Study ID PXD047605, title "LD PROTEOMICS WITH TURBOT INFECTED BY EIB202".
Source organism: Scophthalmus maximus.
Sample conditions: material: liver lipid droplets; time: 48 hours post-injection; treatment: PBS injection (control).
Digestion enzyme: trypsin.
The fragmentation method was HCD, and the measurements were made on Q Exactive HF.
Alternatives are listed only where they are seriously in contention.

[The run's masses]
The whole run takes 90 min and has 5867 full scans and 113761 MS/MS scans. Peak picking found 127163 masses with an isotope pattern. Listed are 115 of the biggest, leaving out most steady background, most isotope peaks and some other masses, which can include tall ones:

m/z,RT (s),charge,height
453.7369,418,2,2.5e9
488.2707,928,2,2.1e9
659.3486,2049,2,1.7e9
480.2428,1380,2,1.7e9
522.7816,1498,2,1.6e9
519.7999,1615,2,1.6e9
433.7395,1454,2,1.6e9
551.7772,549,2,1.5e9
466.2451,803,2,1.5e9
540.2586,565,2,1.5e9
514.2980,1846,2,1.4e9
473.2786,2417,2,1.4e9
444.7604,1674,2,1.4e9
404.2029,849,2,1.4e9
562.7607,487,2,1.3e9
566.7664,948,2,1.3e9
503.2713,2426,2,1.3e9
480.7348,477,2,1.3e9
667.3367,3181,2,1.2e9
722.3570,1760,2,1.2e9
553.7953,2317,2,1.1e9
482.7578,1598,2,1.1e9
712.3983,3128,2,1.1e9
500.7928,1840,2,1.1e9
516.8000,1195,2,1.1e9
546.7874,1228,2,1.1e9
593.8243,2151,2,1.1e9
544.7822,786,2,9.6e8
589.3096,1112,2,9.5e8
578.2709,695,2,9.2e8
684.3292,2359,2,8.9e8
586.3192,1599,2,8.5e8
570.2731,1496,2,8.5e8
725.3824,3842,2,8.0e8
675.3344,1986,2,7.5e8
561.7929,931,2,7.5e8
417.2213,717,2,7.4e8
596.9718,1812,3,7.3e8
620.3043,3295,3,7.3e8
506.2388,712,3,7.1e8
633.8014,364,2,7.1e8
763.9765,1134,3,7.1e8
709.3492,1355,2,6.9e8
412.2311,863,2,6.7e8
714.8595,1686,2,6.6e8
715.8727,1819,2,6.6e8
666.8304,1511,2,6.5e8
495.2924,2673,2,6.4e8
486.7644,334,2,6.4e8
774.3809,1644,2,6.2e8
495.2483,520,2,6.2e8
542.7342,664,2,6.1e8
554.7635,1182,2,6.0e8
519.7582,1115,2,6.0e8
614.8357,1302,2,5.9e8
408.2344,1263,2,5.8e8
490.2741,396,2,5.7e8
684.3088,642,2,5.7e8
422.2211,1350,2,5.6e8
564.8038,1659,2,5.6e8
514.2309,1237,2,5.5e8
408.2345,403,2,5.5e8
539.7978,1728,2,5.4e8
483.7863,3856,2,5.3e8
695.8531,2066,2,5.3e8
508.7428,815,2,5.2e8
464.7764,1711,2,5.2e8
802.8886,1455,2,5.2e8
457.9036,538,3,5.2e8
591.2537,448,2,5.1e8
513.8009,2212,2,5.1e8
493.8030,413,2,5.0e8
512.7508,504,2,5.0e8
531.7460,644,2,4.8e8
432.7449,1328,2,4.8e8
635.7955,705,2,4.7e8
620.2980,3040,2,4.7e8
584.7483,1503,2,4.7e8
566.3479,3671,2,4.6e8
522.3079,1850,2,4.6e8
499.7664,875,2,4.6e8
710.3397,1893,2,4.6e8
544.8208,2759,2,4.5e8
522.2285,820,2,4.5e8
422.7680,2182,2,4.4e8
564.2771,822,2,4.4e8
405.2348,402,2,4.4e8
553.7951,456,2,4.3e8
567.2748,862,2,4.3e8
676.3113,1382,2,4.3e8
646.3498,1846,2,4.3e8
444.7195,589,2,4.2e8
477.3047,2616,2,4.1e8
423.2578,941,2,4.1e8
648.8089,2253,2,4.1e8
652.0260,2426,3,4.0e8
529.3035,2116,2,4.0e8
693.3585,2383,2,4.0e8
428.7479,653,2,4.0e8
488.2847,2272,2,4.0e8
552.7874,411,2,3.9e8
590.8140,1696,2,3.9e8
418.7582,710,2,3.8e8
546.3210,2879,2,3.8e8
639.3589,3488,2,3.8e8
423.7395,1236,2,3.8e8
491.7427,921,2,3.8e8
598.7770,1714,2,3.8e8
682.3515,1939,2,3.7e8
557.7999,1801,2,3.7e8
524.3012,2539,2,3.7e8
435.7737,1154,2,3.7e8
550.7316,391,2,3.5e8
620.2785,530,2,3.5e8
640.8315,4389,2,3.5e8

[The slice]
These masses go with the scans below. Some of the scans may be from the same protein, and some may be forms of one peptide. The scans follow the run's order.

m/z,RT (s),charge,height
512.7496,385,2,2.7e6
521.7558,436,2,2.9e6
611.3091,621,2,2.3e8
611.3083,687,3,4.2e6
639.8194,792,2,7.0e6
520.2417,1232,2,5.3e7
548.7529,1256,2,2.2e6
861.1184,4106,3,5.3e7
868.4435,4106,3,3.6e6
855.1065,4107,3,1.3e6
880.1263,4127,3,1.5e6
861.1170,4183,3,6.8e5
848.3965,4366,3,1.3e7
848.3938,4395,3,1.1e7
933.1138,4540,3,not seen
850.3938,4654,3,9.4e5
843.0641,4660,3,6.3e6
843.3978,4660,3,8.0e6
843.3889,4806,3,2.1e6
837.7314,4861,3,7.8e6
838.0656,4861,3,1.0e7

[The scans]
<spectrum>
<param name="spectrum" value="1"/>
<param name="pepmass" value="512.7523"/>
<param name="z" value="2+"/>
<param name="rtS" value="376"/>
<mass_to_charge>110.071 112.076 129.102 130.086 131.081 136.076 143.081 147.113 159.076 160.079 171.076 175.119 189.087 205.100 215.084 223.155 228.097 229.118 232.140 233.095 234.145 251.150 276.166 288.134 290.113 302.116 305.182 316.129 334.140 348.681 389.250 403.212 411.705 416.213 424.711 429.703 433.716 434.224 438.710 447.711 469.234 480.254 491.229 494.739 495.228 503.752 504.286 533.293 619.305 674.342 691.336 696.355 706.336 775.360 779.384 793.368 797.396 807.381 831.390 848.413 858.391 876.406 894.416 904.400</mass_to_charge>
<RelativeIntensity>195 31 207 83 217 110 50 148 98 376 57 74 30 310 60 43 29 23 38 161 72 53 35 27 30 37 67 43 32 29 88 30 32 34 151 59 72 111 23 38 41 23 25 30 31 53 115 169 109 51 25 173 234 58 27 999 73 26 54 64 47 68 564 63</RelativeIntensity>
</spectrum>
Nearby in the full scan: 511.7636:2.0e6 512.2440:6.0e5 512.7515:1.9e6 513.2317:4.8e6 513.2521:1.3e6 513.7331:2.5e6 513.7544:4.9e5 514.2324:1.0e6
Annotated peaks:
a2 131.081
y1-H2O 129.102
y6 696.355
y5 533.293
y8-H2O++ 424.711
y1 147.113
y4 434.224
Imm-Y 136.076
b2 159.076
y1-NH3 130.086
y7 797.396
y2 234.145
y8++ 433.716
y3 305.182
y8-H2O 848.413
int(S[Dehydrated]TY-H2O) 316.129
y9++ 469.234
y4-H2O 416.213
int(S[Dehydrated]TY) 334.140
b3 228.097
y6++ 348.681
Hits:
* SAS[Dehydrated]TYVEASK: 65%
* SAST[Dehydrated]YVEASK: 25%
Too few site-determining ions to place the modification firmly.

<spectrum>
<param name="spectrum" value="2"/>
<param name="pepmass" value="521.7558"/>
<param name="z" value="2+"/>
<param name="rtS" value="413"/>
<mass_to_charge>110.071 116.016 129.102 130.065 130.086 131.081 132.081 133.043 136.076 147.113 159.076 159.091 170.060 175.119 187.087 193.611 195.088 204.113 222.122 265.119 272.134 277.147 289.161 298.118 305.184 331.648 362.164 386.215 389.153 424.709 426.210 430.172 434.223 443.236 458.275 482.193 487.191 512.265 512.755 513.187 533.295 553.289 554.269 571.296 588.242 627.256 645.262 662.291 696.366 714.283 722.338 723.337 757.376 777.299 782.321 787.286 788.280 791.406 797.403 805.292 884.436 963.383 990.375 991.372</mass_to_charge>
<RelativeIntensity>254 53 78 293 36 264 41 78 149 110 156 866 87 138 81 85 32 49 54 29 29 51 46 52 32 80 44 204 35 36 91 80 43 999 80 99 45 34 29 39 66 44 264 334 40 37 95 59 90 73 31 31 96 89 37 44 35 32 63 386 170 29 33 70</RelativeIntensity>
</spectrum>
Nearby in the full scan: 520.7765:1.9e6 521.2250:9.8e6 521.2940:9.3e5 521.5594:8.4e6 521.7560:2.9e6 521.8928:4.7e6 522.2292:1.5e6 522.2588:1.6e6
Annotated peaks:
a2 131.081
y8 884.436
b2 159.076
Imm-Y 136.076
y1 147.113
y6 696.366
y1-H2O 129.102
y5 533.295
y7 797.403
y4 434.223
y1-NH3 130.086
y3 305.184
precursor-H2O++ 512.755
Hits:
* SASTYVEASK: 99%
Likely interfering peptide: YEHGTGC[Carbamidomethyl]WQGPNR, 3+, precursor 521.22. Ions: y1 175.119, y2 289.161, y3 386.215, b3 430.172, y4 443.236, b4 487.191, y5 571.296, b5 588.242, b6 645.262, y6 757.376, b7 805.292, b8 991.372

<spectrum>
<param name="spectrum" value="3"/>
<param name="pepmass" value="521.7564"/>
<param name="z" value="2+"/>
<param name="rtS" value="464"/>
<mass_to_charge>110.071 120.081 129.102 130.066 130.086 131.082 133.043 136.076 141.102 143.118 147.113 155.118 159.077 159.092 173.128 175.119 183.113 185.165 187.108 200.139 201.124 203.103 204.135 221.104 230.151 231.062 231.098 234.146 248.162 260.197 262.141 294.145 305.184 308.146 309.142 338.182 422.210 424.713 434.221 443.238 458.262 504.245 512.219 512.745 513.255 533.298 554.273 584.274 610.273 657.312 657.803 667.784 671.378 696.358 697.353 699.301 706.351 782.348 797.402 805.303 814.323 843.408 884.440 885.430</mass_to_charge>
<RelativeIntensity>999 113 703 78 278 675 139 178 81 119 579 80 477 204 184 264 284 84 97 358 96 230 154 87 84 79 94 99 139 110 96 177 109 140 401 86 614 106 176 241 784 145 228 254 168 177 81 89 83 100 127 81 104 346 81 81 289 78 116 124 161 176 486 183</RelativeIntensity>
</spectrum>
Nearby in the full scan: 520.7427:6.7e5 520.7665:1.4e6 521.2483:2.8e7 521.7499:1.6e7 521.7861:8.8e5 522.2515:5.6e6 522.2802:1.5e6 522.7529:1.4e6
The same precursor as scan 2. The peaks in common include that scan's b2, y1, y3, y4, y5, y6, y7 and y8.
Annotated peaks:
y1-H2O 129.102
a2 131.082
y1 147.113
y8 884.440
b2 159.077
y6 696.358
y1-NH3 130.086
precursor-H2O++ 512.745
Imm-Y 136.076
y5 533.298
y4 434.221
y7 797.402
y3 305.184
y2 234.146
Hits:
* SASTYVEASK: 99%

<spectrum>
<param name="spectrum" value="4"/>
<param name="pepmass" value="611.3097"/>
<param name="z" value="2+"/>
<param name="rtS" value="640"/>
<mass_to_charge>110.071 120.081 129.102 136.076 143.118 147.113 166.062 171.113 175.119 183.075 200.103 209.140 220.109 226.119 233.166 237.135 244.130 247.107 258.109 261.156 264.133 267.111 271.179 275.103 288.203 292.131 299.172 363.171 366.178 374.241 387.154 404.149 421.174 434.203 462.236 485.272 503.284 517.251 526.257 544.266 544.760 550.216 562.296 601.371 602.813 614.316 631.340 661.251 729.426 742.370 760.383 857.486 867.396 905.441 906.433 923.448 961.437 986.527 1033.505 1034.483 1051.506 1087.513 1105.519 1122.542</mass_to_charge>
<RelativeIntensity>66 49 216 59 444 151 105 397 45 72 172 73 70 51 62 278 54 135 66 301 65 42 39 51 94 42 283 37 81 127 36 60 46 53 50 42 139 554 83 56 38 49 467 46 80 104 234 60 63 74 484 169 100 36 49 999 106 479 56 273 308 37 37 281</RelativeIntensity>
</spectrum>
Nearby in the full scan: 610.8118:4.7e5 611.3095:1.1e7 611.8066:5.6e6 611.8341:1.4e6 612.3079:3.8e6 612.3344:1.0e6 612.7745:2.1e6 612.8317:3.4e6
Annotated peaks:
y7 923.448
y8-H2O++ 517.251
y6 760.383
a2 143.118
b2 171.113
y8 1051.506
y2 261.156
b3 299.172
y9 1122.542
y8-NH3 1034.483
y5 631.340
y1-H2O 129.102
int(AQ) 200.103
y1 147.113
y4 503.284
y3 374.241
y5-NH3 614.316
y8++ 526.257
y6-H2O 742.370
int(EQ) 258.109
int(QY-CO) 264.133
Imm-Y 136.076
y8-H2O 1033.505
y2-NH3 244.130
b4 462.236
int(YEQE) 550.216
int(QYE) 421.174
int(QY) 292.131
y4-H2O 485.272
a3 271.179
y9-NH3 1105.519
int(EQE) 387.154
y7-H2O 905.441
Hits:
* VAQYEQELNK: 99%
Likely interfering peptide: VHEQQLAEIR, 2+, precursor 611.83. Ions: y1 175.119, b2 237.135, y2 288.203, b3 366.178, y5 601.371, y6 729.426, y7 857.486, y8 986.527

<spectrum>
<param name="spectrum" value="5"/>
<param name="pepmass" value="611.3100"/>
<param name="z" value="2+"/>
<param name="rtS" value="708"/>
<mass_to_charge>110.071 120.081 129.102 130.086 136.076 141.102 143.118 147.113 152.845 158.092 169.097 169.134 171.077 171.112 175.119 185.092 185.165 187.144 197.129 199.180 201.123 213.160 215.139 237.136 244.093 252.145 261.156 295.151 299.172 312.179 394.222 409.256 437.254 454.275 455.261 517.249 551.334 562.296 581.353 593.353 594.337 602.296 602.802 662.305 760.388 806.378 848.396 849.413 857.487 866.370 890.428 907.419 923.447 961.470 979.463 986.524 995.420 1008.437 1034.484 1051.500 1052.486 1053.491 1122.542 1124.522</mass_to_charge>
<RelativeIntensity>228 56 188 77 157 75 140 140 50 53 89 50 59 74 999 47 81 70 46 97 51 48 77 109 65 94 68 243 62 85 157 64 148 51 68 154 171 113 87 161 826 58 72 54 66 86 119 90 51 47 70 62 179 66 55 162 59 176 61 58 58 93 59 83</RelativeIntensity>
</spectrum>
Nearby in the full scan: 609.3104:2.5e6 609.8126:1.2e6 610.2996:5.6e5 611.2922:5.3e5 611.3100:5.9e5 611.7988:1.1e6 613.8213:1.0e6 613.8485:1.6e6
The same precursor as scan 4. The peaks in common include scan 4's b2, b3, y1, y2, y6, y7, y8 and y9.
Annotated peaks:
y1-H2O 129.102
y7 923.447
Imm-Y 136.076
y8-H2O++ 517.249
y1 147.113
a2 143.118
y1-NH3 130.086
b2 171.112
precursor-NH3++ 602.802
y2 261.156
b8 961.470
y6 760.388
b3 299.172
y8-NH3 1034.484
y9 1122.542
precursor-H2O++ 602.296
y8 1051.500
Hits:
* VAQYEQELNK: 99%

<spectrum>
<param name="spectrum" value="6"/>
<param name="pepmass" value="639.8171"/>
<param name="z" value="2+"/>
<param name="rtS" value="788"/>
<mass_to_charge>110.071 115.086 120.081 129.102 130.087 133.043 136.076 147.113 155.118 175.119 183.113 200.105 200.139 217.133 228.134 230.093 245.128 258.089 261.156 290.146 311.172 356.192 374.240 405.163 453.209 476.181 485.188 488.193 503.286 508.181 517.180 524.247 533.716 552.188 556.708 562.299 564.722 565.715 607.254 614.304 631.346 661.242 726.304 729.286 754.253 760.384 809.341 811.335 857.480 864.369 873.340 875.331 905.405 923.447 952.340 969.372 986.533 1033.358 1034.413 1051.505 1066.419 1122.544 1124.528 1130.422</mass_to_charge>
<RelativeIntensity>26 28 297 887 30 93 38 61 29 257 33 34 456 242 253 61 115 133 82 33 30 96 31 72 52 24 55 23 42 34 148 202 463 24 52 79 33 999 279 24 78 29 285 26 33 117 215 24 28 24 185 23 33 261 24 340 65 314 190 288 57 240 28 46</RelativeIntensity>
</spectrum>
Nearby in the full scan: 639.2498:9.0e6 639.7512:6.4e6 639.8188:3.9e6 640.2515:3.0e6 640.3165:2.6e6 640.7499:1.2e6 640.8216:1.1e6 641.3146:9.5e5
Against scan 5, this peptide measures about 57.01 Da heavier. The peaks in common include scan 5's y1, y2, y6, y7, y8 and y9. Shifted by that mass: that scan's b3 to 356.192.
Annotated peaks:
a1 129.102
a2 200.139
y8 1051.505
y7 923.447
b2 228.134
y9 1122.544
y6 760.384
b3 356.192
y2 261.156
y5 631.346
y1 147.113
y4 503.286
Imm-Y 136.076
b7 905.405
y3 374.240
y1-NH3 130.087
Hits:
* [Carbamidomethyl]-VAQYEQELNK: 85%

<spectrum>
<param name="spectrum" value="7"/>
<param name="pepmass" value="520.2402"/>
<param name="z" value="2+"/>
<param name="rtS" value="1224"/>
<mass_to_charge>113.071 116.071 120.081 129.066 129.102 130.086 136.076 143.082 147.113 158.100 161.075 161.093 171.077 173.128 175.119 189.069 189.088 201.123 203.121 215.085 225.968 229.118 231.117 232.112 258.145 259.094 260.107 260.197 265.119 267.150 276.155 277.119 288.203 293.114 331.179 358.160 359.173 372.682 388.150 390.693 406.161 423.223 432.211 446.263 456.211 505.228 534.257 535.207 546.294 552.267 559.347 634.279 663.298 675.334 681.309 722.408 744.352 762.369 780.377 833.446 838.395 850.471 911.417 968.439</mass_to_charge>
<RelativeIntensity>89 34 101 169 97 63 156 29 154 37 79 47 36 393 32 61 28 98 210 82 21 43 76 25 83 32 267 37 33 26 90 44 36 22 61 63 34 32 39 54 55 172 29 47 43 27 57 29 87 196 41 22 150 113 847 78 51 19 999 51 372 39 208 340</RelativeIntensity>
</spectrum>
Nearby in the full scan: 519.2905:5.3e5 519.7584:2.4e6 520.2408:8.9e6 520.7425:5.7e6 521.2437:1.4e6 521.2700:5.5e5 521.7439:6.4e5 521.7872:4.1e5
Annotated peaks:
y6 780.377
y5 681.309
y8 968.439
b3 260.107
int(MV-CO) 203.121
y7 911.417
y4 552.267
y3 423.223
b2 129.066
y1 147.113
y5-H2O 663.298
Imm-F 120.081
int(VE-CO) 201.123
y1-H2O 129.102
y2 276.155
y2-H2O 258.145
int(GM-CO) 161.075
int(MV) 231.117
int(VEE) 358.160
y1-NH3 130.086
int(GM) 189.069
a4 331.179
y4-H2O 534.257
int(EEF) 406.161
y6++ 390.693
int(EF) 277.119
int(VE) 229.118
y7++ 456.211
int(EEF-H2O) 388.150
b4 359.173
int(EE) 259.094
int(EEFE) 535.207
int(VEEF) 505.228
a3 232.112
y6-H2O 762.369
Hits:
* AGMVEEFEK: 99%
Likely interfering peptide: STQYLGELK, 2+, precursor 519.78. Ions: b2 189.088, y2 260.197, y4 446.263, y5 559.347, y6 722.408, y7 850.471

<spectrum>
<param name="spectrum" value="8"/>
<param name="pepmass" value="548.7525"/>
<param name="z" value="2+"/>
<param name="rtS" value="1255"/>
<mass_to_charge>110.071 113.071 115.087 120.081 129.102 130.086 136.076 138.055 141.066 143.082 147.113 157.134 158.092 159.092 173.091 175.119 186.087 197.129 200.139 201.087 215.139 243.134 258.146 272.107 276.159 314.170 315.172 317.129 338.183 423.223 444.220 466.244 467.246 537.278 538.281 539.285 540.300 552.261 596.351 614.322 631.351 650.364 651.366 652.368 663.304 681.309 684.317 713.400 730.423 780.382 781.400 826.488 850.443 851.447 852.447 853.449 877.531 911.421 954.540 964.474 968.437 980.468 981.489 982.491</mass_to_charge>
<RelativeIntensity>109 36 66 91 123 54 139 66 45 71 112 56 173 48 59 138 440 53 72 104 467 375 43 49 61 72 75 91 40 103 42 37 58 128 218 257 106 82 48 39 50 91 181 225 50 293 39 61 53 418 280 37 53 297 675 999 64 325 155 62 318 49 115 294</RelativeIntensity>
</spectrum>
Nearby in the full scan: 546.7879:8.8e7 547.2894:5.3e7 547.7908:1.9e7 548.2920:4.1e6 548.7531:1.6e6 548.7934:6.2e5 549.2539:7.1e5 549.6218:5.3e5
Compared with scan 7, the neutral mass is about 57.02 Da heavier. Recurring here: scan 7's y1, y2, y3, y4, y5, y6, y7 and y8. Shifted by that mass: scan 7's b2 to 186.087, b3 to 317.129.
Annotated peaks:
b2 186.087
y6 780.382
y7 911.421
y8 968.437
y5 681.309
a2 158.092
y1-H2O 129.102
y1 147.113
y3 423.223
b3 317.129
Imm-F 120.081
y4 552.261
y2 276.159
y1-NH3 130.086
y5-H2O 663.304
y2-H2O 258.146
Hits:
* [Carbamidomethyl]-AGMVEEFEK: 85%

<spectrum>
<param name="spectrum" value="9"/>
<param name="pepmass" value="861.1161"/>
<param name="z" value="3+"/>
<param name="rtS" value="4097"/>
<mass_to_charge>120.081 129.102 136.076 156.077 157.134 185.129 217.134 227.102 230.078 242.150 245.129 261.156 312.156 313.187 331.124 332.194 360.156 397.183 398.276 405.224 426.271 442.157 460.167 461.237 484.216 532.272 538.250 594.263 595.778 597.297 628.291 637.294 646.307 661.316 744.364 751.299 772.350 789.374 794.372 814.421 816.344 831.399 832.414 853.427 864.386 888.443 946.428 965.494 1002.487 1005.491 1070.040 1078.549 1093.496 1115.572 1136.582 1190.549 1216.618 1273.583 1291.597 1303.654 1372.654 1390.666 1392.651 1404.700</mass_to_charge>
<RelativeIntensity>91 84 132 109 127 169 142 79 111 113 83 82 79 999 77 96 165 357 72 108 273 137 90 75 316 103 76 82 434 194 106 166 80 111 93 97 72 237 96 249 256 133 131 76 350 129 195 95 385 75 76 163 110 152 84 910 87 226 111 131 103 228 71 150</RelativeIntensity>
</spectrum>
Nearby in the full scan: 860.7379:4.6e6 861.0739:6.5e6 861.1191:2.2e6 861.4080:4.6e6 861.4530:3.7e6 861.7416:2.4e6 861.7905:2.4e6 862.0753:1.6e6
Annotated peaks:
b3 313.187
y9 1002.487
b4 426.271
y7 789.374
b2 185.129
y20++ 1078.549
y10 1115.572
y13 1404.700
y12 1303.654
y8 888.443
a2 157.134
y6 661.316
y5 532.272
y3 332.194
y18++ 965.494
y11 1216.618
y1-H2O 129.102
y2 261.156
int(PVD) 312.156
int(PEPVD) 538.250
y4 461.237
y7-NH3 772.350
a4 398.276
Hits:
* ALQIPEPVDTLTSTINVQEAEANK: 99%

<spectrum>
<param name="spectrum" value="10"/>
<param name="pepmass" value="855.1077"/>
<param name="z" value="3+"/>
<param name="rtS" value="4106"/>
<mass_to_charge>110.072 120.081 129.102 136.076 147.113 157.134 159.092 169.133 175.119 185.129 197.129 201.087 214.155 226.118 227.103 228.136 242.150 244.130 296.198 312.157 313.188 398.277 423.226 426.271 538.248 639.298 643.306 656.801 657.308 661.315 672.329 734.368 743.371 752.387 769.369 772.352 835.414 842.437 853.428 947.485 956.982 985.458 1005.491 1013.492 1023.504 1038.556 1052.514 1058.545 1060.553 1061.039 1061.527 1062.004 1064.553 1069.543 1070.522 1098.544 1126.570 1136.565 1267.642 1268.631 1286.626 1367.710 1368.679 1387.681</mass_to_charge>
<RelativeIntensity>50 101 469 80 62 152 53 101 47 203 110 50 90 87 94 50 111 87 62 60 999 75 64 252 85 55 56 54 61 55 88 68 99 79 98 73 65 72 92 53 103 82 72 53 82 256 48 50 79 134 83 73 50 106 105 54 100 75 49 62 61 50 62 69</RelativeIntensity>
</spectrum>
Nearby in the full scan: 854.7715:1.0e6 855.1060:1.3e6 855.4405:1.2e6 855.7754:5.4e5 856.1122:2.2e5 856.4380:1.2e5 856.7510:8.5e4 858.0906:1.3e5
Annotated peaks:
b3 313.188
y1-H2O 129.102
b4 426.271
b2 185.129
a2 157.134
y20++ 1069.543
y2-NH3 244.130
int(PEPVD) 538.248
y9-NH3 985.458
a4 398.277
y7-NH3 772.352
int(PEPV) 423.226
y1 147.113
y13-H2O 1368.679
int(PVD) 312.157
y6-H2O 643.306
int(PEPVDT) 639.298
y6 661.315
y10-NH3 1098.544
y18-H2O++ 947.485
Hits:
* ALQIPEPVDTLTST[Dehydrated]INVQEAEANK: 15%
* ALQIPEPVDTLT[Dehydrated]STINVQEAEANK: 10%
* ALQIPEPVDTLTS[Dehydrated]TINVQEAEANK: 10%
Too few site-determining ions to place the modification firmly.

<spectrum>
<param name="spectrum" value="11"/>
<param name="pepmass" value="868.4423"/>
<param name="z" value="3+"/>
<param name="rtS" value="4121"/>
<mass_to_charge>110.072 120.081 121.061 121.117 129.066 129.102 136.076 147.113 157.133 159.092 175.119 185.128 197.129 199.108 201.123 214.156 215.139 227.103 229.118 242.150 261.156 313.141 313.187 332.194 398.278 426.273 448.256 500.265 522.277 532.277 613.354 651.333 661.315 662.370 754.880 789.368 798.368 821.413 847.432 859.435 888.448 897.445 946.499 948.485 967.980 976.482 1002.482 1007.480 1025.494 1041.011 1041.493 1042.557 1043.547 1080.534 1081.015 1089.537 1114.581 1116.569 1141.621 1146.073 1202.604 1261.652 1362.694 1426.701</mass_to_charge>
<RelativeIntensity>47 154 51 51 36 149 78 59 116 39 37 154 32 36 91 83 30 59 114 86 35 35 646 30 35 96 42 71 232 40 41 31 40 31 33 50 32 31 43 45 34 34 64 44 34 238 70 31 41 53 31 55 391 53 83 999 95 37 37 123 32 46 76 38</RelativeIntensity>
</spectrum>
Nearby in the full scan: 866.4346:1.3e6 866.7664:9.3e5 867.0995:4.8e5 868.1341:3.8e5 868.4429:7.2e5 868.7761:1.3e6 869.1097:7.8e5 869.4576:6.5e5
Against scan 9, the neutral mass is about 21.98 Da heavier. Shared peaks include that scan's b4, y2, y3, y5, y6, y7, y8 and y9. Moved by the same mass, divided by the ion's charge: scan 9's y18++ to 976.482, y20++ to 1089.537.
Annotated peaks:
y20++ 1089.537
b3 313.187
y18++ 976.482
b2 185.128
y1-H2O 129.102
y21++ 1146.073
a2 157.133
b4 426.273
int(LQ) 242.150
y20-NH3++ 1081.015
int(LQ-CO) 214.156
y9 1002.482
y1 147.113
int(PE) 227.103
y20-H2O++ 1080.534
y19++ 1041.011
y7 789.368
y5 532.277
y6 661.315
int(PE-CO) 199.108
y2 261.156
a4 398.278
y18-NH3++ 967.980
y8 888.448
int(PV) 197.129
y3 332.194
int(TL) 215.139
Hits:
* ALQIPEPVDTLTSTINVQEAEANK plus a sodium ion in place of a proton (+21.982 Da), site not determined: 90%

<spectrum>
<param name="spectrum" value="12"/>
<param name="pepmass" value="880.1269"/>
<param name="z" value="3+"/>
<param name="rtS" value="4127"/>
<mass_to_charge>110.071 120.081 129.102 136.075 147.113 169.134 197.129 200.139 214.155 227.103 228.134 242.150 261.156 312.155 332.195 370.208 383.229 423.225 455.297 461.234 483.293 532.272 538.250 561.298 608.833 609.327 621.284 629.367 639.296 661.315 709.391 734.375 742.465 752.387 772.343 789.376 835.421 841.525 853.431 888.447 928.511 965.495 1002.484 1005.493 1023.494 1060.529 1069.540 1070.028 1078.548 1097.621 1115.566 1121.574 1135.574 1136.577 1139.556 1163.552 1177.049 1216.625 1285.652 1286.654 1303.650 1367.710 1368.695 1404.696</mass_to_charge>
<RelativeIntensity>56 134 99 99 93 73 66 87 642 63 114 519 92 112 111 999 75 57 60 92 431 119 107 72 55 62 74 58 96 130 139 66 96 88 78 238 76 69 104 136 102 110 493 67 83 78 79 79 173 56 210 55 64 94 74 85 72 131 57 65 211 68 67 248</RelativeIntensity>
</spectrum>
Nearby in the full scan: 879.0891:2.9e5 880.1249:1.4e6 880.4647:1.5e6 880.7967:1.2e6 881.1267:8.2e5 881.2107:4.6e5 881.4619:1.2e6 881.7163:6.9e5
Against scan 9, this peptide measures about 57.03 Da heavier. Recurring here: that scan's y8, y9, y10, y11, y12, y13, y18++ and y20++. Moved by the same mass: that scan's b4 to 483.293.
Annotated peaks:
b3 370.208
a2 214.155
b2 242.150
y9 1002.484
b4 483.293
y13 1404.696
y7 789.376
y12 1303.650
y10 1115.566
y20++ 1078.548
b6 709.391
y8 888.447
y11 1216.625
y6 661.315
y5 532.272
int(IN) 228.134
int(PVD) 312.155
y3 332.195
y18++ 965.495
int(PEPVD) 538.250
y1-H2O 129.102
int(PEPVDT) 639.296
y1 147.113
y4 461.234
y2 261.156
int(IN-CO) 200.139
y20-H2O++ 1069.540
y20-NH3++ 1070.028
y7-NH3 772.343
int(PV-CO) 169.134
int(PV) 197.129
y12-H2O isotope 1286.654
int(PE) 227.103
a4 455.297
int(PEPV) 423.225
y12-H2O 1285.652
b10 1121.574
Hits:
* [Carbamidomethyl]-ALQIPEPVDTLTSTINVQEAEANK: 75%

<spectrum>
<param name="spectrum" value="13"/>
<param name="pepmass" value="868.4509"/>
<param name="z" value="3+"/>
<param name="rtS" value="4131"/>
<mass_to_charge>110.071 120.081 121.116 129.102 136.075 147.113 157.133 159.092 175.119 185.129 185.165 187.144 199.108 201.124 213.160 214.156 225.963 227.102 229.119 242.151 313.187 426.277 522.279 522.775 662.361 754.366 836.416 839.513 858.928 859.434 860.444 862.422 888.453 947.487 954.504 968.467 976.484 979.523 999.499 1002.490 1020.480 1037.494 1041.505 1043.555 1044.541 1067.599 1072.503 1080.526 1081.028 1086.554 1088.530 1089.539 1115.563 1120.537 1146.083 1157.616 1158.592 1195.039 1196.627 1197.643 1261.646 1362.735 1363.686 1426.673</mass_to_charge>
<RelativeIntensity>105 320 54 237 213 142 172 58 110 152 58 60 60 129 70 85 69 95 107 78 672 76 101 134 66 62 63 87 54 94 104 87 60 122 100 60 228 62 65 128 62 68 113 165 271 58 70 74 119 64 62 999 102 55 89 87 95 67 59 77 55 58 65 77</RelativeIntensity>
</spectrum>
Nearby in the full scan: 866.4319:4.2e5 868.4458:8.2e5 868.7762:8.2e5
Annotated peaks:
y20++ 1089.539
b3 313.187
y1-H2O 129.102
y18++ 976.484
a2 157.133
b2 185.129
y1 147.113
y9 1002.490
y20-NH3++ 1081.028
y10 1115.563
int(PE) 227.102
y21++ 1146.083
int(LQ-CO) 214.156
int(LQ) 242.151
b4 426.277
y20-H2O++ 1080.526
b10 1086.554
int(PE-CO) 199.108
y8 888.453
b9-NH3 968.467
Hits:
* ALQIPEPVDTLTSTINVQEAEANK and a sodium ion in place of a proton (+21.982 Da), position not fixed by the fragments: 40%

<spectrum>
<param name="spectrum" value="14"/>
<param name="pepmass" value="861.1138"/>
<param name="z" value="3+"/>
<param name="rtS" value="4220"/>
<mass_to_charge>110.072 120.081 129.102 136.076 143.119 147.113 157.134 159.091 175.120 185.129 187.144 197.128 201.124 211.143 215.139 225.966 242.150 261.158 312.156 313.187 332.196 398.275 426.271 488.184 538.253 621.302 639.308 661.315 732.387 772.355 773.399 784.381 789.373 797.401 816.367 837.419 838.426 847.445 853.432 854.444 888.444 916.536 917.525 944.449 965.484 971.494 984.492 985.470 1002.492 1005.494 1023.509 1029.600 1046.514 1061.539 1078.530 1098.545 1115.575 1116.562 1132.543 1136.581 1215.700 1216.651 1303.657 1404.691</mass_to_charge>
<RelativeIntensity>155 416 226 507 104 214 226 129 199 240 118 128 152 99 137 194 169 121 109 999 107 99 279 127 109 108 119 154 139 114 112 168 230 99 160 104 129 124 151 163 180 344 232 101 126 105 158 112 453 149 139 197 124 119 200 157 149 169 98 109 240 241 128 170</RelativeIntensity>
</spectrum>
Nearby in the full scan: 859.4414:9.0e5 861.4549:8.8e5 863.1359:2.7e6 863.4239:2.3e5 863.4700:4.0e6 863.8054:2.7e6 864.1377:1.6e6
Same precursor as scan 9, but 2 min later. Recurring here: scan 9's y7, y8, y9, y10, y12, y13, y18++ and y20++.
Annotated peaks:
b3 313.187
y9 1002.492
b4 426.271
b2 185.129
y7 789.373
y1-H2O 129.102
a2 157.134
y1 147.113
y20++ 1078.530
y8 888.444
y13 1404.691
int(LQ) 242.150
y9-H2O 984.492
y10-NH3 1098.545
y6 661.315
y10 1115.575
b7-NH3 732.387
int(TL) 215.139
y12 1303.657
int(PV) 197.128
y18++ 965.484
y2 261.158
int(TL-CO) 187.144
y7-NH3 772.355
y9-NH3 985.470
int(PVD) 312.156
int(PEPVD) 538.253
y3 332.196
int(IP) 211.143
a4 398.275
Hits:
* ALQIPEPVDTLTSTINVQEAEANK: 99%

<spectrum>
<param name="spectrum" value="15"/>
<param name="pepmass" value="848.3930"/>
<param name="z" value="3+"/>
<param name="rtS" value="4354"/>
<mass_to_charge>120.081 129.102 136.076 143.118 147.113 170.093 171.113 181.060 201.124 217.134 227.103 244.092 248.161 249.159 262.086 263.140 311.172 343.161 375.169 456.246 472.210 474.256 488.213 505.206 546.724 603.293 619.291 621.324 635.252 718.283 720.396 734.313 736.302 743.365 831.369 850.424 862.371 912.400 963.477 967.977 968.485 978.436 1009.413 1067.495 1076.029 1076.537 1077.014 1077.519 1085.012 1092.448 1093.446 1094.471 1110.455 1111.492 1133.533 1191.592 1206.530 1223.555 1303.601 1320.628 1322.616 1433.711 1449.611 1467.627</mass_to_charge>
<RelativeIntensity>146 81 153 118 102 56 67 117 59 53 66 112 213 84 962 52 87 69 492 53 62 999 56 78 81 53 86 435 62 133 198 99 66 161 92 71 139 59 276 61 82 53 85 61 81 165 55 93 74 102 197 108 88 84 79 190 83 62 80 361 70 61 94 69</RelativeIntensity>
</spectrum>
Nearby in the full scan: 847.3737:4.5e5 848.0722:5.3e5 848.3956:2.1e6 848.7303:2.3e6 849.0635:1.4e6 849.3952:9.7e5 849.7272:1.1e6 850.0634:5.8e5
Annotated peaks:
y4 474.256
b2 262.086
b3 375.169
y5 621.324
y11 1320.628
y8 963.477
y2 248.161
y6 720.396
b9-NH3 1093.446
y10 1191.592
Imm-F 120.081
b7 862.371
int(DQ) 244.092
y1 147.113
b9-H2O 1092.448
b6 734.313
b12-H2O 1449.611
b9 1110.455
b3-CH4SO 311.172
b5 619.291
b8 1009.413
b10-NH3 1206.530
y1-H2O 129.102
y11-NH3 1303.601
y18++ 1085.012
b12 1467.627
int(DLN) 343.161
int(PFDQM[Oxidation]T) 736.302
int(PE) 227.103
b10 1223.555
int(PFDQM[Oxidation]) 635.252
y12 1433.711
int(PFDQ) 488.213
y4-H2O 456.246
Hits:
* NM[Oxidation]IPFDQM[Oxidation]TIEDLNEVFPETK: 99%

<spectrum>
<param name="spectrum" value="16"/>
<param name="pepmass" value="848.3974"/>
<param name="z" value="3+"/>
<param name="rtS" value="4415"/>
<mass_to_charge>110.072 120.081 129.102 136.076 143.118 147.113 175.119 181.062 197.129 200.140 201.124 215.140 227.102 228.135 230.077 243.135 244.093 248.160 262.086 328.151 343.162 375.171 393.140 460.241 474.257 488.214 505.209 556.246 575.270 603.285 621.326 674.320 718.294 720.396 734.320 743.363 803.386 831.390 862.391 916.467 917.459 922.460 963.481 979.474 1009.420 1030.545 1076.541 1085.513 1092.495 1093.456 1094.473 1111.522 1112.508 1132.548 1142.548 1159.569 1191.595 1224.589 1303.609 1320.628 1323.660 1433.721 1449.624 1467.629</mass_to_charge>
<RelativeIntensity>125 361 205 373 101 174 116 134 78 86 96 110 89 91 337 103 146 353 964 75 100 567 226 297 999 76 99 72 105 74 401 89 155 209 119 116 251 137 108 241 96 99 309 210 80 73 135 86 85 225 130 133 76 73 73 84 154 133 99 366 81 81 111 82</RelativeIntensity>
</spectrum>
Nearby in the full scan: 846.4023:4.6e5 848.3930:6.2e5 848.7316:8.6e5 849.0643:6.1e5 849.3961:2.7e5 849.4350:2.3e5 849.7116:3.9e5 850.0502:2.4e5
Same precursor as scan 15. Recurring here: scan 15's y2, y4, y5, y6, y8, y10, y11 and y12.
Annotated peaks:
y4 474.257
b2 262.086
b3 375.171
y5 621.326
y11 1320.628
Imm-F 120.081
y2 248.160
y8 963.481
y6 720.396
y1-H2O 129.102
y1 147.113
y10 1191.595
int(DQ) 244.093
b6 734.320
b12-H2O 1449.624
int(TI) 215.140
int(IE) 243.135
int(DLN) 343.162
y11-NH3 1303.609
int(LN) 228.135
int(PE) 227.102
int(LN-CO) 200.140
b12 1467.629
y12 1433.721
b8 1009.420
int(TI-H2O) 197.129
int(PFDQ) 488.214
int(PET) 328.151
y19-H2O++ 1132.548
Hits:
* NM[Oxidation]IPFDQM[Oxidation]TIEDLNEVFPETK: 99%

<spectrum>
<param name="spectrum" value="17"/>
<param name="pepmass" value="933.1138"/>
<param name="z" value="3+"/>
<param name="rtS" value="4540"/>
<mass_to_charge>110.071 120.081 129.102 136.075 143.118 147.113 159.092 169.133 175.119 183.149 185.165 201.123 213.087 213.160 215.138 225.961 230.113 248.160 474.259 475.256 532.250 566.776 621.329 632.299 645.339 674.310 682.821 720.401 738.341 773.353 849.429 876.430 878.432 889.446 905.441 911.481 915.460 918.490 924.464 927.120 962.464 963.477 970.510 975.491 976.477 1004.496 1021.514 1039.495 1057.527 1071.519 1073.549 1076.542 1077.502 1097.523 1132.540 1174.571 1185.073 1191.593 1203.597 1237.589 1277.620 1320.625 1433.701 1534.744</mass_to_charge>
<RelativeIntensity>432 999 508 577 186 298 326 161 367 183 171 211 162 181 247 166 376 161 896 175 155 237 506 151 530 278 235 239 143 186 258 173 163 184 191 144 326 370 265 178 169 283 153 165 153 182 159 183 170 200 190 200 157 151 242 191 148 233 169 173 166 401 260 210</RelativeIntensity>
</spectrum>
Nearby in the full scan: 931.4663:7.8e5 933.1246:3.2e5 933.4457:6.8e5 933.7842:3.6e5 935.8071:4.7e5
Against scan 16, the neutral mass is about 254.15 Da heavier. The peaks in common include scan 16's y2, y4, y5, y6, y8, y10, y11 and y12.
Annotated peaks:
Imm-F 120.081
y4 474.259
b5 645.339
y1-H2O 129.102
y5 621.329
y11 1320.625
y1 147.113
y8 963.477
b11-NH3++ 674.310
y12 1433.701
y7 849.429
int(TI) 215.138
b9 1132.540
y6 720.401
b9++ 566.776
b11++ 682.821
y10 1191.593
y13 1534.744
y9 1076.542
y10-NH3 1174.571
b7 889.446
b17++ 1039.495
b8 1004.496
precursor-H2O+++ 927.120
y2 248.160
b4 532.250
b10++ 632.299
Hits:
* LRN[Deamidated]M[Oxidation]IPFDQMTIEDLNEVFPETK: 95%

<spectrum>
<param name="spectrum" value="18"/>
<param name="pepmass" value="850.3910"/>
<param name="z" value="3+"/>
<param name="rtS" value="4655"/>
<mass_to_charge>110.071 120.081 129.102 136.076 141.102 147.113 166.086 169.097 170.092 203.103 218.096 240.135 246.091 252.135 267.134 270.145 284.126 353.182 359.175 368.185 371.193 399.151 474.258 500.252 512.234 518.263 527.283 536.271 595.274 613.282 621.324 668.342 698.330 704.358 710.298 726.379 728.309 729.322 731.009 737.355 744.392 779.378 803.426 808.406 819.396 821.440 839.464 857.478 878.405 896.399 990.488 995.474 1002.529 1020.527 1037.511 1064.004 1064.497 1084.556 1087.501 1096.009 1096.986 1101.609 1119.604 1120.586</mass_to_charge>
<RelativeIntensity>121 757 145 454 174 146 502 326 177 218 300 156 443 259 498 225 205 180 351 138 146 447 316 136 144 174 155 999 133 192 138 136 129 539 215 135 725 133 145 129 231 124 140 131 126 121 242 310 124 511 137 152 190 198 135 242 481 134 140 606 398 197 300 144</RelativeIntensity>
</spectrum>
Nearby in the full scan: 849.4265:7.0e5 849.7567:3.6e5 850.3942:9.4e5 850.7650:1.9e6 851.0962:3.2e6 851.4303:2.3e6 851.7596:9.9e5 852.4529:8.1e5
Annotated peaks:
Imm-F 120.081
b2 246.091
b3 359.175
y4 474.258
a2 218.096
y1 147.113
y1-H2O 129.102
y5 621.324
Hits:
* NMIPFDQM[Oxidation]TIEDLNEVFPETK, carrying a sodium ion in place of a proton (+21.982 Da) at an undetermined site: 40%

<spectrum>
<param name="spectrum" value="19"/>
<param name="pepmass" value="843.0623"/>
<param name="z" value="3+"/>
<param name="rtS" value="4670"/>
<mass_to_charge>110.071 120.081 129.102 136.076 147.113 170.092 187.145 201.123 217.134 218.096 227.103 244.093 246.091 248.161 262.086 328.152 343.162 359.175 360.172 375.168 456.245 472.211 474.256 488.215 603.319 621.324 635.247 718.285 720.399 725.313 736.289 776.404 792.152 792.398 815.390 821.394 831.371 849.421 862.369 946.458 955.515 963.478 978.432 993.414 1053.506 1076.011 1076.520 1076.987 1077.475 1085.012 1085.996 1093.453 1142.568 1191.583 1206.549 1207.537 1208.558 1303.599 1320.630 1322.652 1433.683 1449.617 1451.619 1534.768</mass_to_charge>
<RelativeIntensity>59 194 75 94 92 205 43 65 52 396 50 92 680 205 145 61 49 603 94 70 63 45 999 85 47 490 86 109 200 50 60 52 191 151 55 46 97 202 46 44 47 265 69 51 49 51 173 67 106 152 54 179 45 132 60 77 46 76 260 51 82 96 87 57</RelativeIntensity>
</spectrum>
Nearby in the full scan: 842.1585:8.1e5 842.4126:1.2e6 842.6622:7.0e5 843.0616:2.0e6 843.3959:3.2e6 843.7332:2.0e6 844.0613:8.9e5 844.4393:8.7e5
Relative to scan 15, the neutral mass is about 15.99 Da lighter. The peaks in common include that scan's y2, y4, y5, y6, y8, y10, y11 and y18++. Moved by the same mass: that scan's b2 to 246.091, b3 to 359.175, b8 to 993.414, b12 to 1451.619.
Annotated peaks:
y4 474.256
b2 246.091
b3 359.175
y5 621.324
a2 218.096
y8 963.478
y11 1320.630
y2 248.161
y6 720.399
Imm-F 120.081
y18++ 1085.012
y10 1191.583
y3-NH3 360.172
y1 147.113
int(DQ) 244.093
b12 1451.619
int(PFDQM[Oxidation]) 635.247
int(PFDQ) 488.215
y11-NH3 1303.599
y1-H2O 129.102
y4-H2O 456.245
int(PET) 328.152
y13 1534.768
y18-H2O++ 1076.011
b8 993.414
int(PE) 227.103
int(DLN) 343.162
y5-H2O 603.319
y8-NH3 946.458
Hits:
* NMIPFDQM[Oxidation]TIEDLNEVFPETK: 95%

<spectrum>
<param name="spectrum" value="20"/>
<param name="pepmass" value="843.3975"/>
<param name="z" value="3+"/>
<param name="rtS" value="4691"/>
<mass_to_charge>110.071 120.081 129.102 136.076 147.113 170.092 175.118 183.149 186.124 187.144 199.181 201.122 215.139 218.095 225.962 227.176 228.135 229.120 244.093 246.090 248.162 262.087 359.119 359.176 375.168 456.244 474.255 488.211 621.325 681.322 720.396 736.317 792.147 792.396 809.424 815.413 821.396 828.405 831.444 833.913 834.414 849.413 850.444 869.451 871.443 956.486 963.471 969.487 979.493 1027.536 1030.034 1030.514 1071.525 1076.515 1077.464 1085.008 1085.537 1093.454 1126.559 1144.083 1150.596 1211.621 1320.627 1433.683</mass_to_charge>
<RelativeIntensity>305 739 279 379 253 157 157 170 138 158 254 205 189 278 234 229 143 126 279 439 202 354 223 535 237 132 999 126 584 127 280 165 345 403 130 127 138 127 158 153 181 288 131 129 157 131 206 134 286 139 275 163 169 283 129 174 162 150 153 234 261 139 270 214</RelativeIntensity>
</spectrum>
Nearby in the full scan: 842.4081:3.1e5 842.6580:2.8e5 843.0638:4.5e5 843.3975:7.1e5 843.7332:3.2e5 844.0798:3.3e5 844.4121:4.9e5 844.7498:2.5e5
Annotated peaks:
y4 474.255
Imm-F 120.081
y5 621.325
b3 359.176
b2 246.090
y18-NH3++ 1076.515
y6 720.396
y1-H2O 129.102
a2 218.095
y11 1320.627
y1 147.113
y8 963.471
y2 248.162
y18++ 1085.008
y4-H2O 456.244
int(PFDQ) 488.211
y4-NH3++ 229.120
Hits:
* NMIPFDQM[Oxidation]TIEDLNEVFPETK as its M+1 isotope: 85%

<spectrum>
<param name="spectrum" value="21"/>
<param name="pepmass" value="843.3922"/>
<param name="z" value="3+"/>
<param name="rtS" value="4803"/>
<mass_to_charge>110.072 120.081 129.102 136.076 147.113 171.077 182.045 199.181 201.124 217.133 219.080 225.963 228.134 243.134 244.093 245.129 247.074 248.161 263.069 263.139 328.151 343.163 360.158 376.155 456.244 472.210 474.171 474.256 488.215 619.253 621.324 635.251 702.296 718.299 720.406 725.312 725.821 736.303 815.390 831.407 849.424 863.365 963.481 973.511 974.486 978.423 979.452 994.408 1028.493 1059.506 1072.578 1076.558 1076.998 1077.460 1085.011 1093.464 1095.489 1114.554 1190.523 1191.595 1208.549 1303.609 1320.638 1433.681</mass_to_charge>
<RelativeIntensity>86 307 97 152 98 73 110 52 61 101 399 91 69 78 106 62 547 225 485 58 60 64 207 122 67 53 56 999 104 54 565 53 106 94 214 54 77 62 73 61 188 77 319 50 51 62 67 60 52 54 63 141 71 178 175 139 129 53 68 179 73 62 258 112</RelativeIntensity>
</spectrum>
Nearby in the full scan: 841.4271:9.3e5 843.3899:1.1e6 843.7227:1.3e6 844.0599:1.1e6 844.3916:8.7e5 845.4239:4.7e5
Relative to scan 19, the neutral mass is about 0.99 Da heavier. Shared peaks include scan 19's y1, y2, y4, y5, y6, y8, y10 and y11. Shifted by that mass: scan 19's b8 to 994.408.
Annotated peaks:
y4 474.256
y5 621.324
b2 263.069
y8 963.481
Imm-F 120.081
y11 1320.638
y2 248.161
y6 720.406
int(PFD) 360.158
y7 849.424
y10 1191.595
y9 1076.558
b3 376.155
int(DQ) 244.093
int(PFDQ) 488.215
int(PF-CO) 217.133
y1 147.113
y1-H2O 129.102
int(IE) 243.134
b7 863.365
b10 1208.549
y18++ 1076.998
int(LN) 228.134
b10-H2O 1190.523
y4-H2O 456.244
int(DLN) 343.163
int(PF) 245.129
y11-NH3 1303.609
b8 994.408
int(PET) 328.151
int(PFDQM) 619.253
y17++ 1028.493
Hits:
* N[Deamidated]M[Oxidation]IPFDQMTIEDLNEVFPETK: 75%
* N[Deamidated]MIPFDQM[Oxidation]TIEDLNEVFPETK: 15%
* N[Deamidated]MIP[Oxidation]FDQMTIEDLNEVFPETK: 10%
Too few site-determining ions to place the modification firmly.

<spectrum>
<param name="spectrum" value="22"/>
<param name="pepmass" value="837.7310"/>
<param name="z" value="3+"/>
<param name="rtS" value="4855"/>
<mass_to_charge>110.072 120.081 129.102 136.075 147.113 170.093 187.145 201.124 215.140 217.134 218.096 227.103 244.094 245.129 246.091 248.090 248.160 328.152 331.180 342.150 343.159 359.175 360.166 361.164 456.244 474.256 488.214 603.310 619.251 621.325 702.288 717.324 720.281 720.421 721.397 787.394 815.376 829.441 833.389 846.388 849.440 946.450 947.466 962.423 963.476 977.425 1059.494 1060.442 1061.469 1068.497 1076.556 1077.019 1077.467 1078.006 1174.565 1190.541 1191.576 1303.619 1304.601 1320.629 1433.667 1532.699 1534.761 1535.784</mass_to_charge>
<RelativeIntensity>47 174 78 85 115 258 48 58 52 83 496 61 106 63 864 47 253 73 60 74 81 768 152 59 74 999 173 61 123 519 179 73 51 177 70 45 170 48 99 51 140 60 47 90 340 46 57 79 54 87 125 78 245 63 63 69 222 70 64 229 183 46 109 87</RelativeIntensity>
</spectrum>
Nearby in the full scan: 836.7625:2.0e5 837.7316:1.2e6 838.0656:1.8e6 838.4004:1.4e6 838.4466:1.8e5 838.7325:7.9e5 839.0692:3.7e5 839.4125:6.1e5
Relative to scan 19, the neutral mass is about 15.99 Da lighter. Shared peaks include scan 19's b3, y1, y2, y4, y5, y8, y11 and y13. Shifted by that mass, divided by the ion's charge: that scan's b8 to 977.425, y18++ to 1077.019.
Annotated peaks:
y4 474.256
b2 246.091
b3 359.175
y5 621.325
a2 218.096
y8 963.476
y2 248.160
y11 1320.629
Imm-F 120.081
int(PFDQ) 488.214
y7 849.440
y9 1076.556
int(PFDQM) 619.251
y1 147.113
y13 1534.761
int(DQ) 244.094
y18-NH3++ 1068.497
int(PF-CO) 217.134
int(DLN) 343.159
y18++ 1077.019
y1-H2O 129.102
y4-H2O 456.244
b3-NH3 342.150
int(PET) 328.152
y11-NH3 1303.619
y20-NH3++ 1190.541
y10-NH3 1174.565
int(PF) 245.129
y5-H2O 603.310
int(PE) 227.103
a3 331.180
y8-NH3 946.450
int(TI) 215.140
b7 846.388
int(TI-CO) 187.145
b8 977.425
Hits:
* NMIPFDQMTIEDLNEVFPETK: 99%

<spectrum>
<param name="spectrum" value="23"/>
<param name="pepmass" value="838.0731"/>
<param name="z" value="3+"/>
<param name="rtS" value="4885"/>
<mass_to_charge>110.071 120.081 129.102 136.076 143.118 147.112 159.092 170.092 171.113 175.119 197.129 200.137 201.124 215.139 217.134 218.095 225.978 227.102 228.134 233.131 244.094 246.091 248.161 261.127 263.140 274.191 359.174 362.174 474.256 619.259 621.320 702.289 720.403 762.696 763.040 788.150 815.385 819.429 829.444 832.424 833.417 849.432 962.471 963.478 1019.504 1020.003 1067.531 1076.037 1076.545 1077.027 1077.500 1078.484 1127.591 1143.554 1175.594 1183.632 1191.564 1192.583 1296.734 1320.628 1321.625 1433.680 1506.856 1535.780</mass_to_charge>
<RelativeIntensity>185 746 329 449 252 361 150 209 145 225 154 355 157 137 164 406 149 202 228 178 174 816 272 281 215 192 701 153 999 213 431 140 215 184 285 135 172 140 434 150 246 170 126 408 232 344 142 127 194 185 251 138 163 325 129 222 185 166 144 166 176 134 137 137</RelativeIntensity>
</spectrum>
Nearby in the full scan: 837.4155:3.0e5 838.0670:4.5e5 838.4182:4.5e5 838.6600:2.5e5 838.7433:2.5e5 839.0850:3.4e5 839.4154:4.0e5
Annotated peaks:
y4 474.256
b2 246.091
Imm-F 120.081
b3 359.174
y5 621.320
y8 963.478
a2 218.095
y1 147.112
int(LN-CO) 200.137
y1-H2O 129.102
y2 248.161
y14++ 833.417
int(LN) 228.134
y6 720.403
int(PFDQM) 619.259
int(PE) 227.102
y9 1076.545
b10 1191.564
y18++ 1077.027
y11 isotope 1321.625
int(DQ) 244.094
y7 849.432
y11 1320.628
int(TI-H2O) 197.129
y7-NH3 832.424
b9 1078.484
int(TI) 215.139
Hits:
* NMIPFDQMTIEDLNEVFPETK as its M+1 isotope: 90%

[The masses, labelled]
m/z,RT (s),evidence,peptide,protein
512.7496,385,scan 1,SAS[Dehydrated]TYVEASK (site uncertain),atp5pd
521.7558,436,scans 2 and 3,SASTYVEASK,atp5pd
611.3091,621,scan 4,VAQYEQELNK,atp5pd
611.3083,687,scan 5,VAQYEQELNK,atp5pd
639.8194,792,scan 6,[Carbamidomethyl]-VAQYEQELNK,atp5pd
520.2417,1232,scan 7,AGMVEEFEK,atp5pd
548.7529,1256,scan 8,[Carbamidomethyl]-AGMVEEFEK,atp5pd
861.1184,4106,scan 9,ALQIPEPVDTLTSTINVQEAEANK,atp5pd
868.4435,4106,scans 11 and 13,"ALQIPEPVDTLTSTINVQEAEANK plus a sodium ion in place of a proton (+21.982 Da), site not determined",atp5pd
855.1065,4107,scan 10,ALQIPEPVDTLTST[Dehydrated]INVQEAEANK (only a guess),"atp5pd, if the peptide is right"
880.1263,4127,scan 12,[Carbamidomethyl]-ALQIPEPVDTLTSTINVQEAEANK (uncertain),"atp5pd, if the peptide is right"
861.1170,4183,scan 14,ALQIPEPVDTLTSTINVQEAEANK,atp5pd
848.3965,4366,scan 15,NM[Oxidation]IPFDQM[Oxidation]TIEDLNEVFPETK,atp5pd
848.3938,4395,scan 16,NM[Oxidation]IPFDQM[Oxidation]TIEDLNEVFPETK,atp5pd
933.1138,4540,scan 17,LRN[Deamidated]M[Oxidation]IPFDQMTIEDLNEVFPETK,atp5pd
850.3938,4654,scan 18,NMIPFDQM[Oxidation]TIEDLNEVFPETK + a sodium ion in place of a proton (+21.982 Da) (site open) (only a guess),"atp5pd, if the peptide is right"
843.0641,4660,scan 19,NMIPFDQM[Oxidation]TIEDLNEVFPETK,atp5pd
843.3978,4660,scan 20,NMIPFDQM[Oxidation]TIEDLNEVFPETK as its M+1 isotope,atp5pd
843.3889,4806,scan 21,N[Deamidated]M[Oxidation]IPFDQMTIEDLNEVFPETK (site uncertain),atp5pd
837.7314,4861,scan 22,NMIPFDQMTIEDLNEVFPETK,atp5pd
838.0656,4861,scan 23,NMIPFDQMTIEDLNEVFPETK as its M+1 isotope,atp5pd

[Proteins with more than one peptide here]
- Scans 1, 2, 3, 4, 5, 6, 7, 8, 9, 11, 14, 15, 16, 17, 19, 20, 21, 22 and 23: 6 peptides of ATP synthase subunit d, mitochondrial (atp5pd, A0A8D2ZG22). These scans cover residues 91-99, 103-136 and 139-171 of its 188 residues. Scans 10, 12, 13 and 18 may belong here too.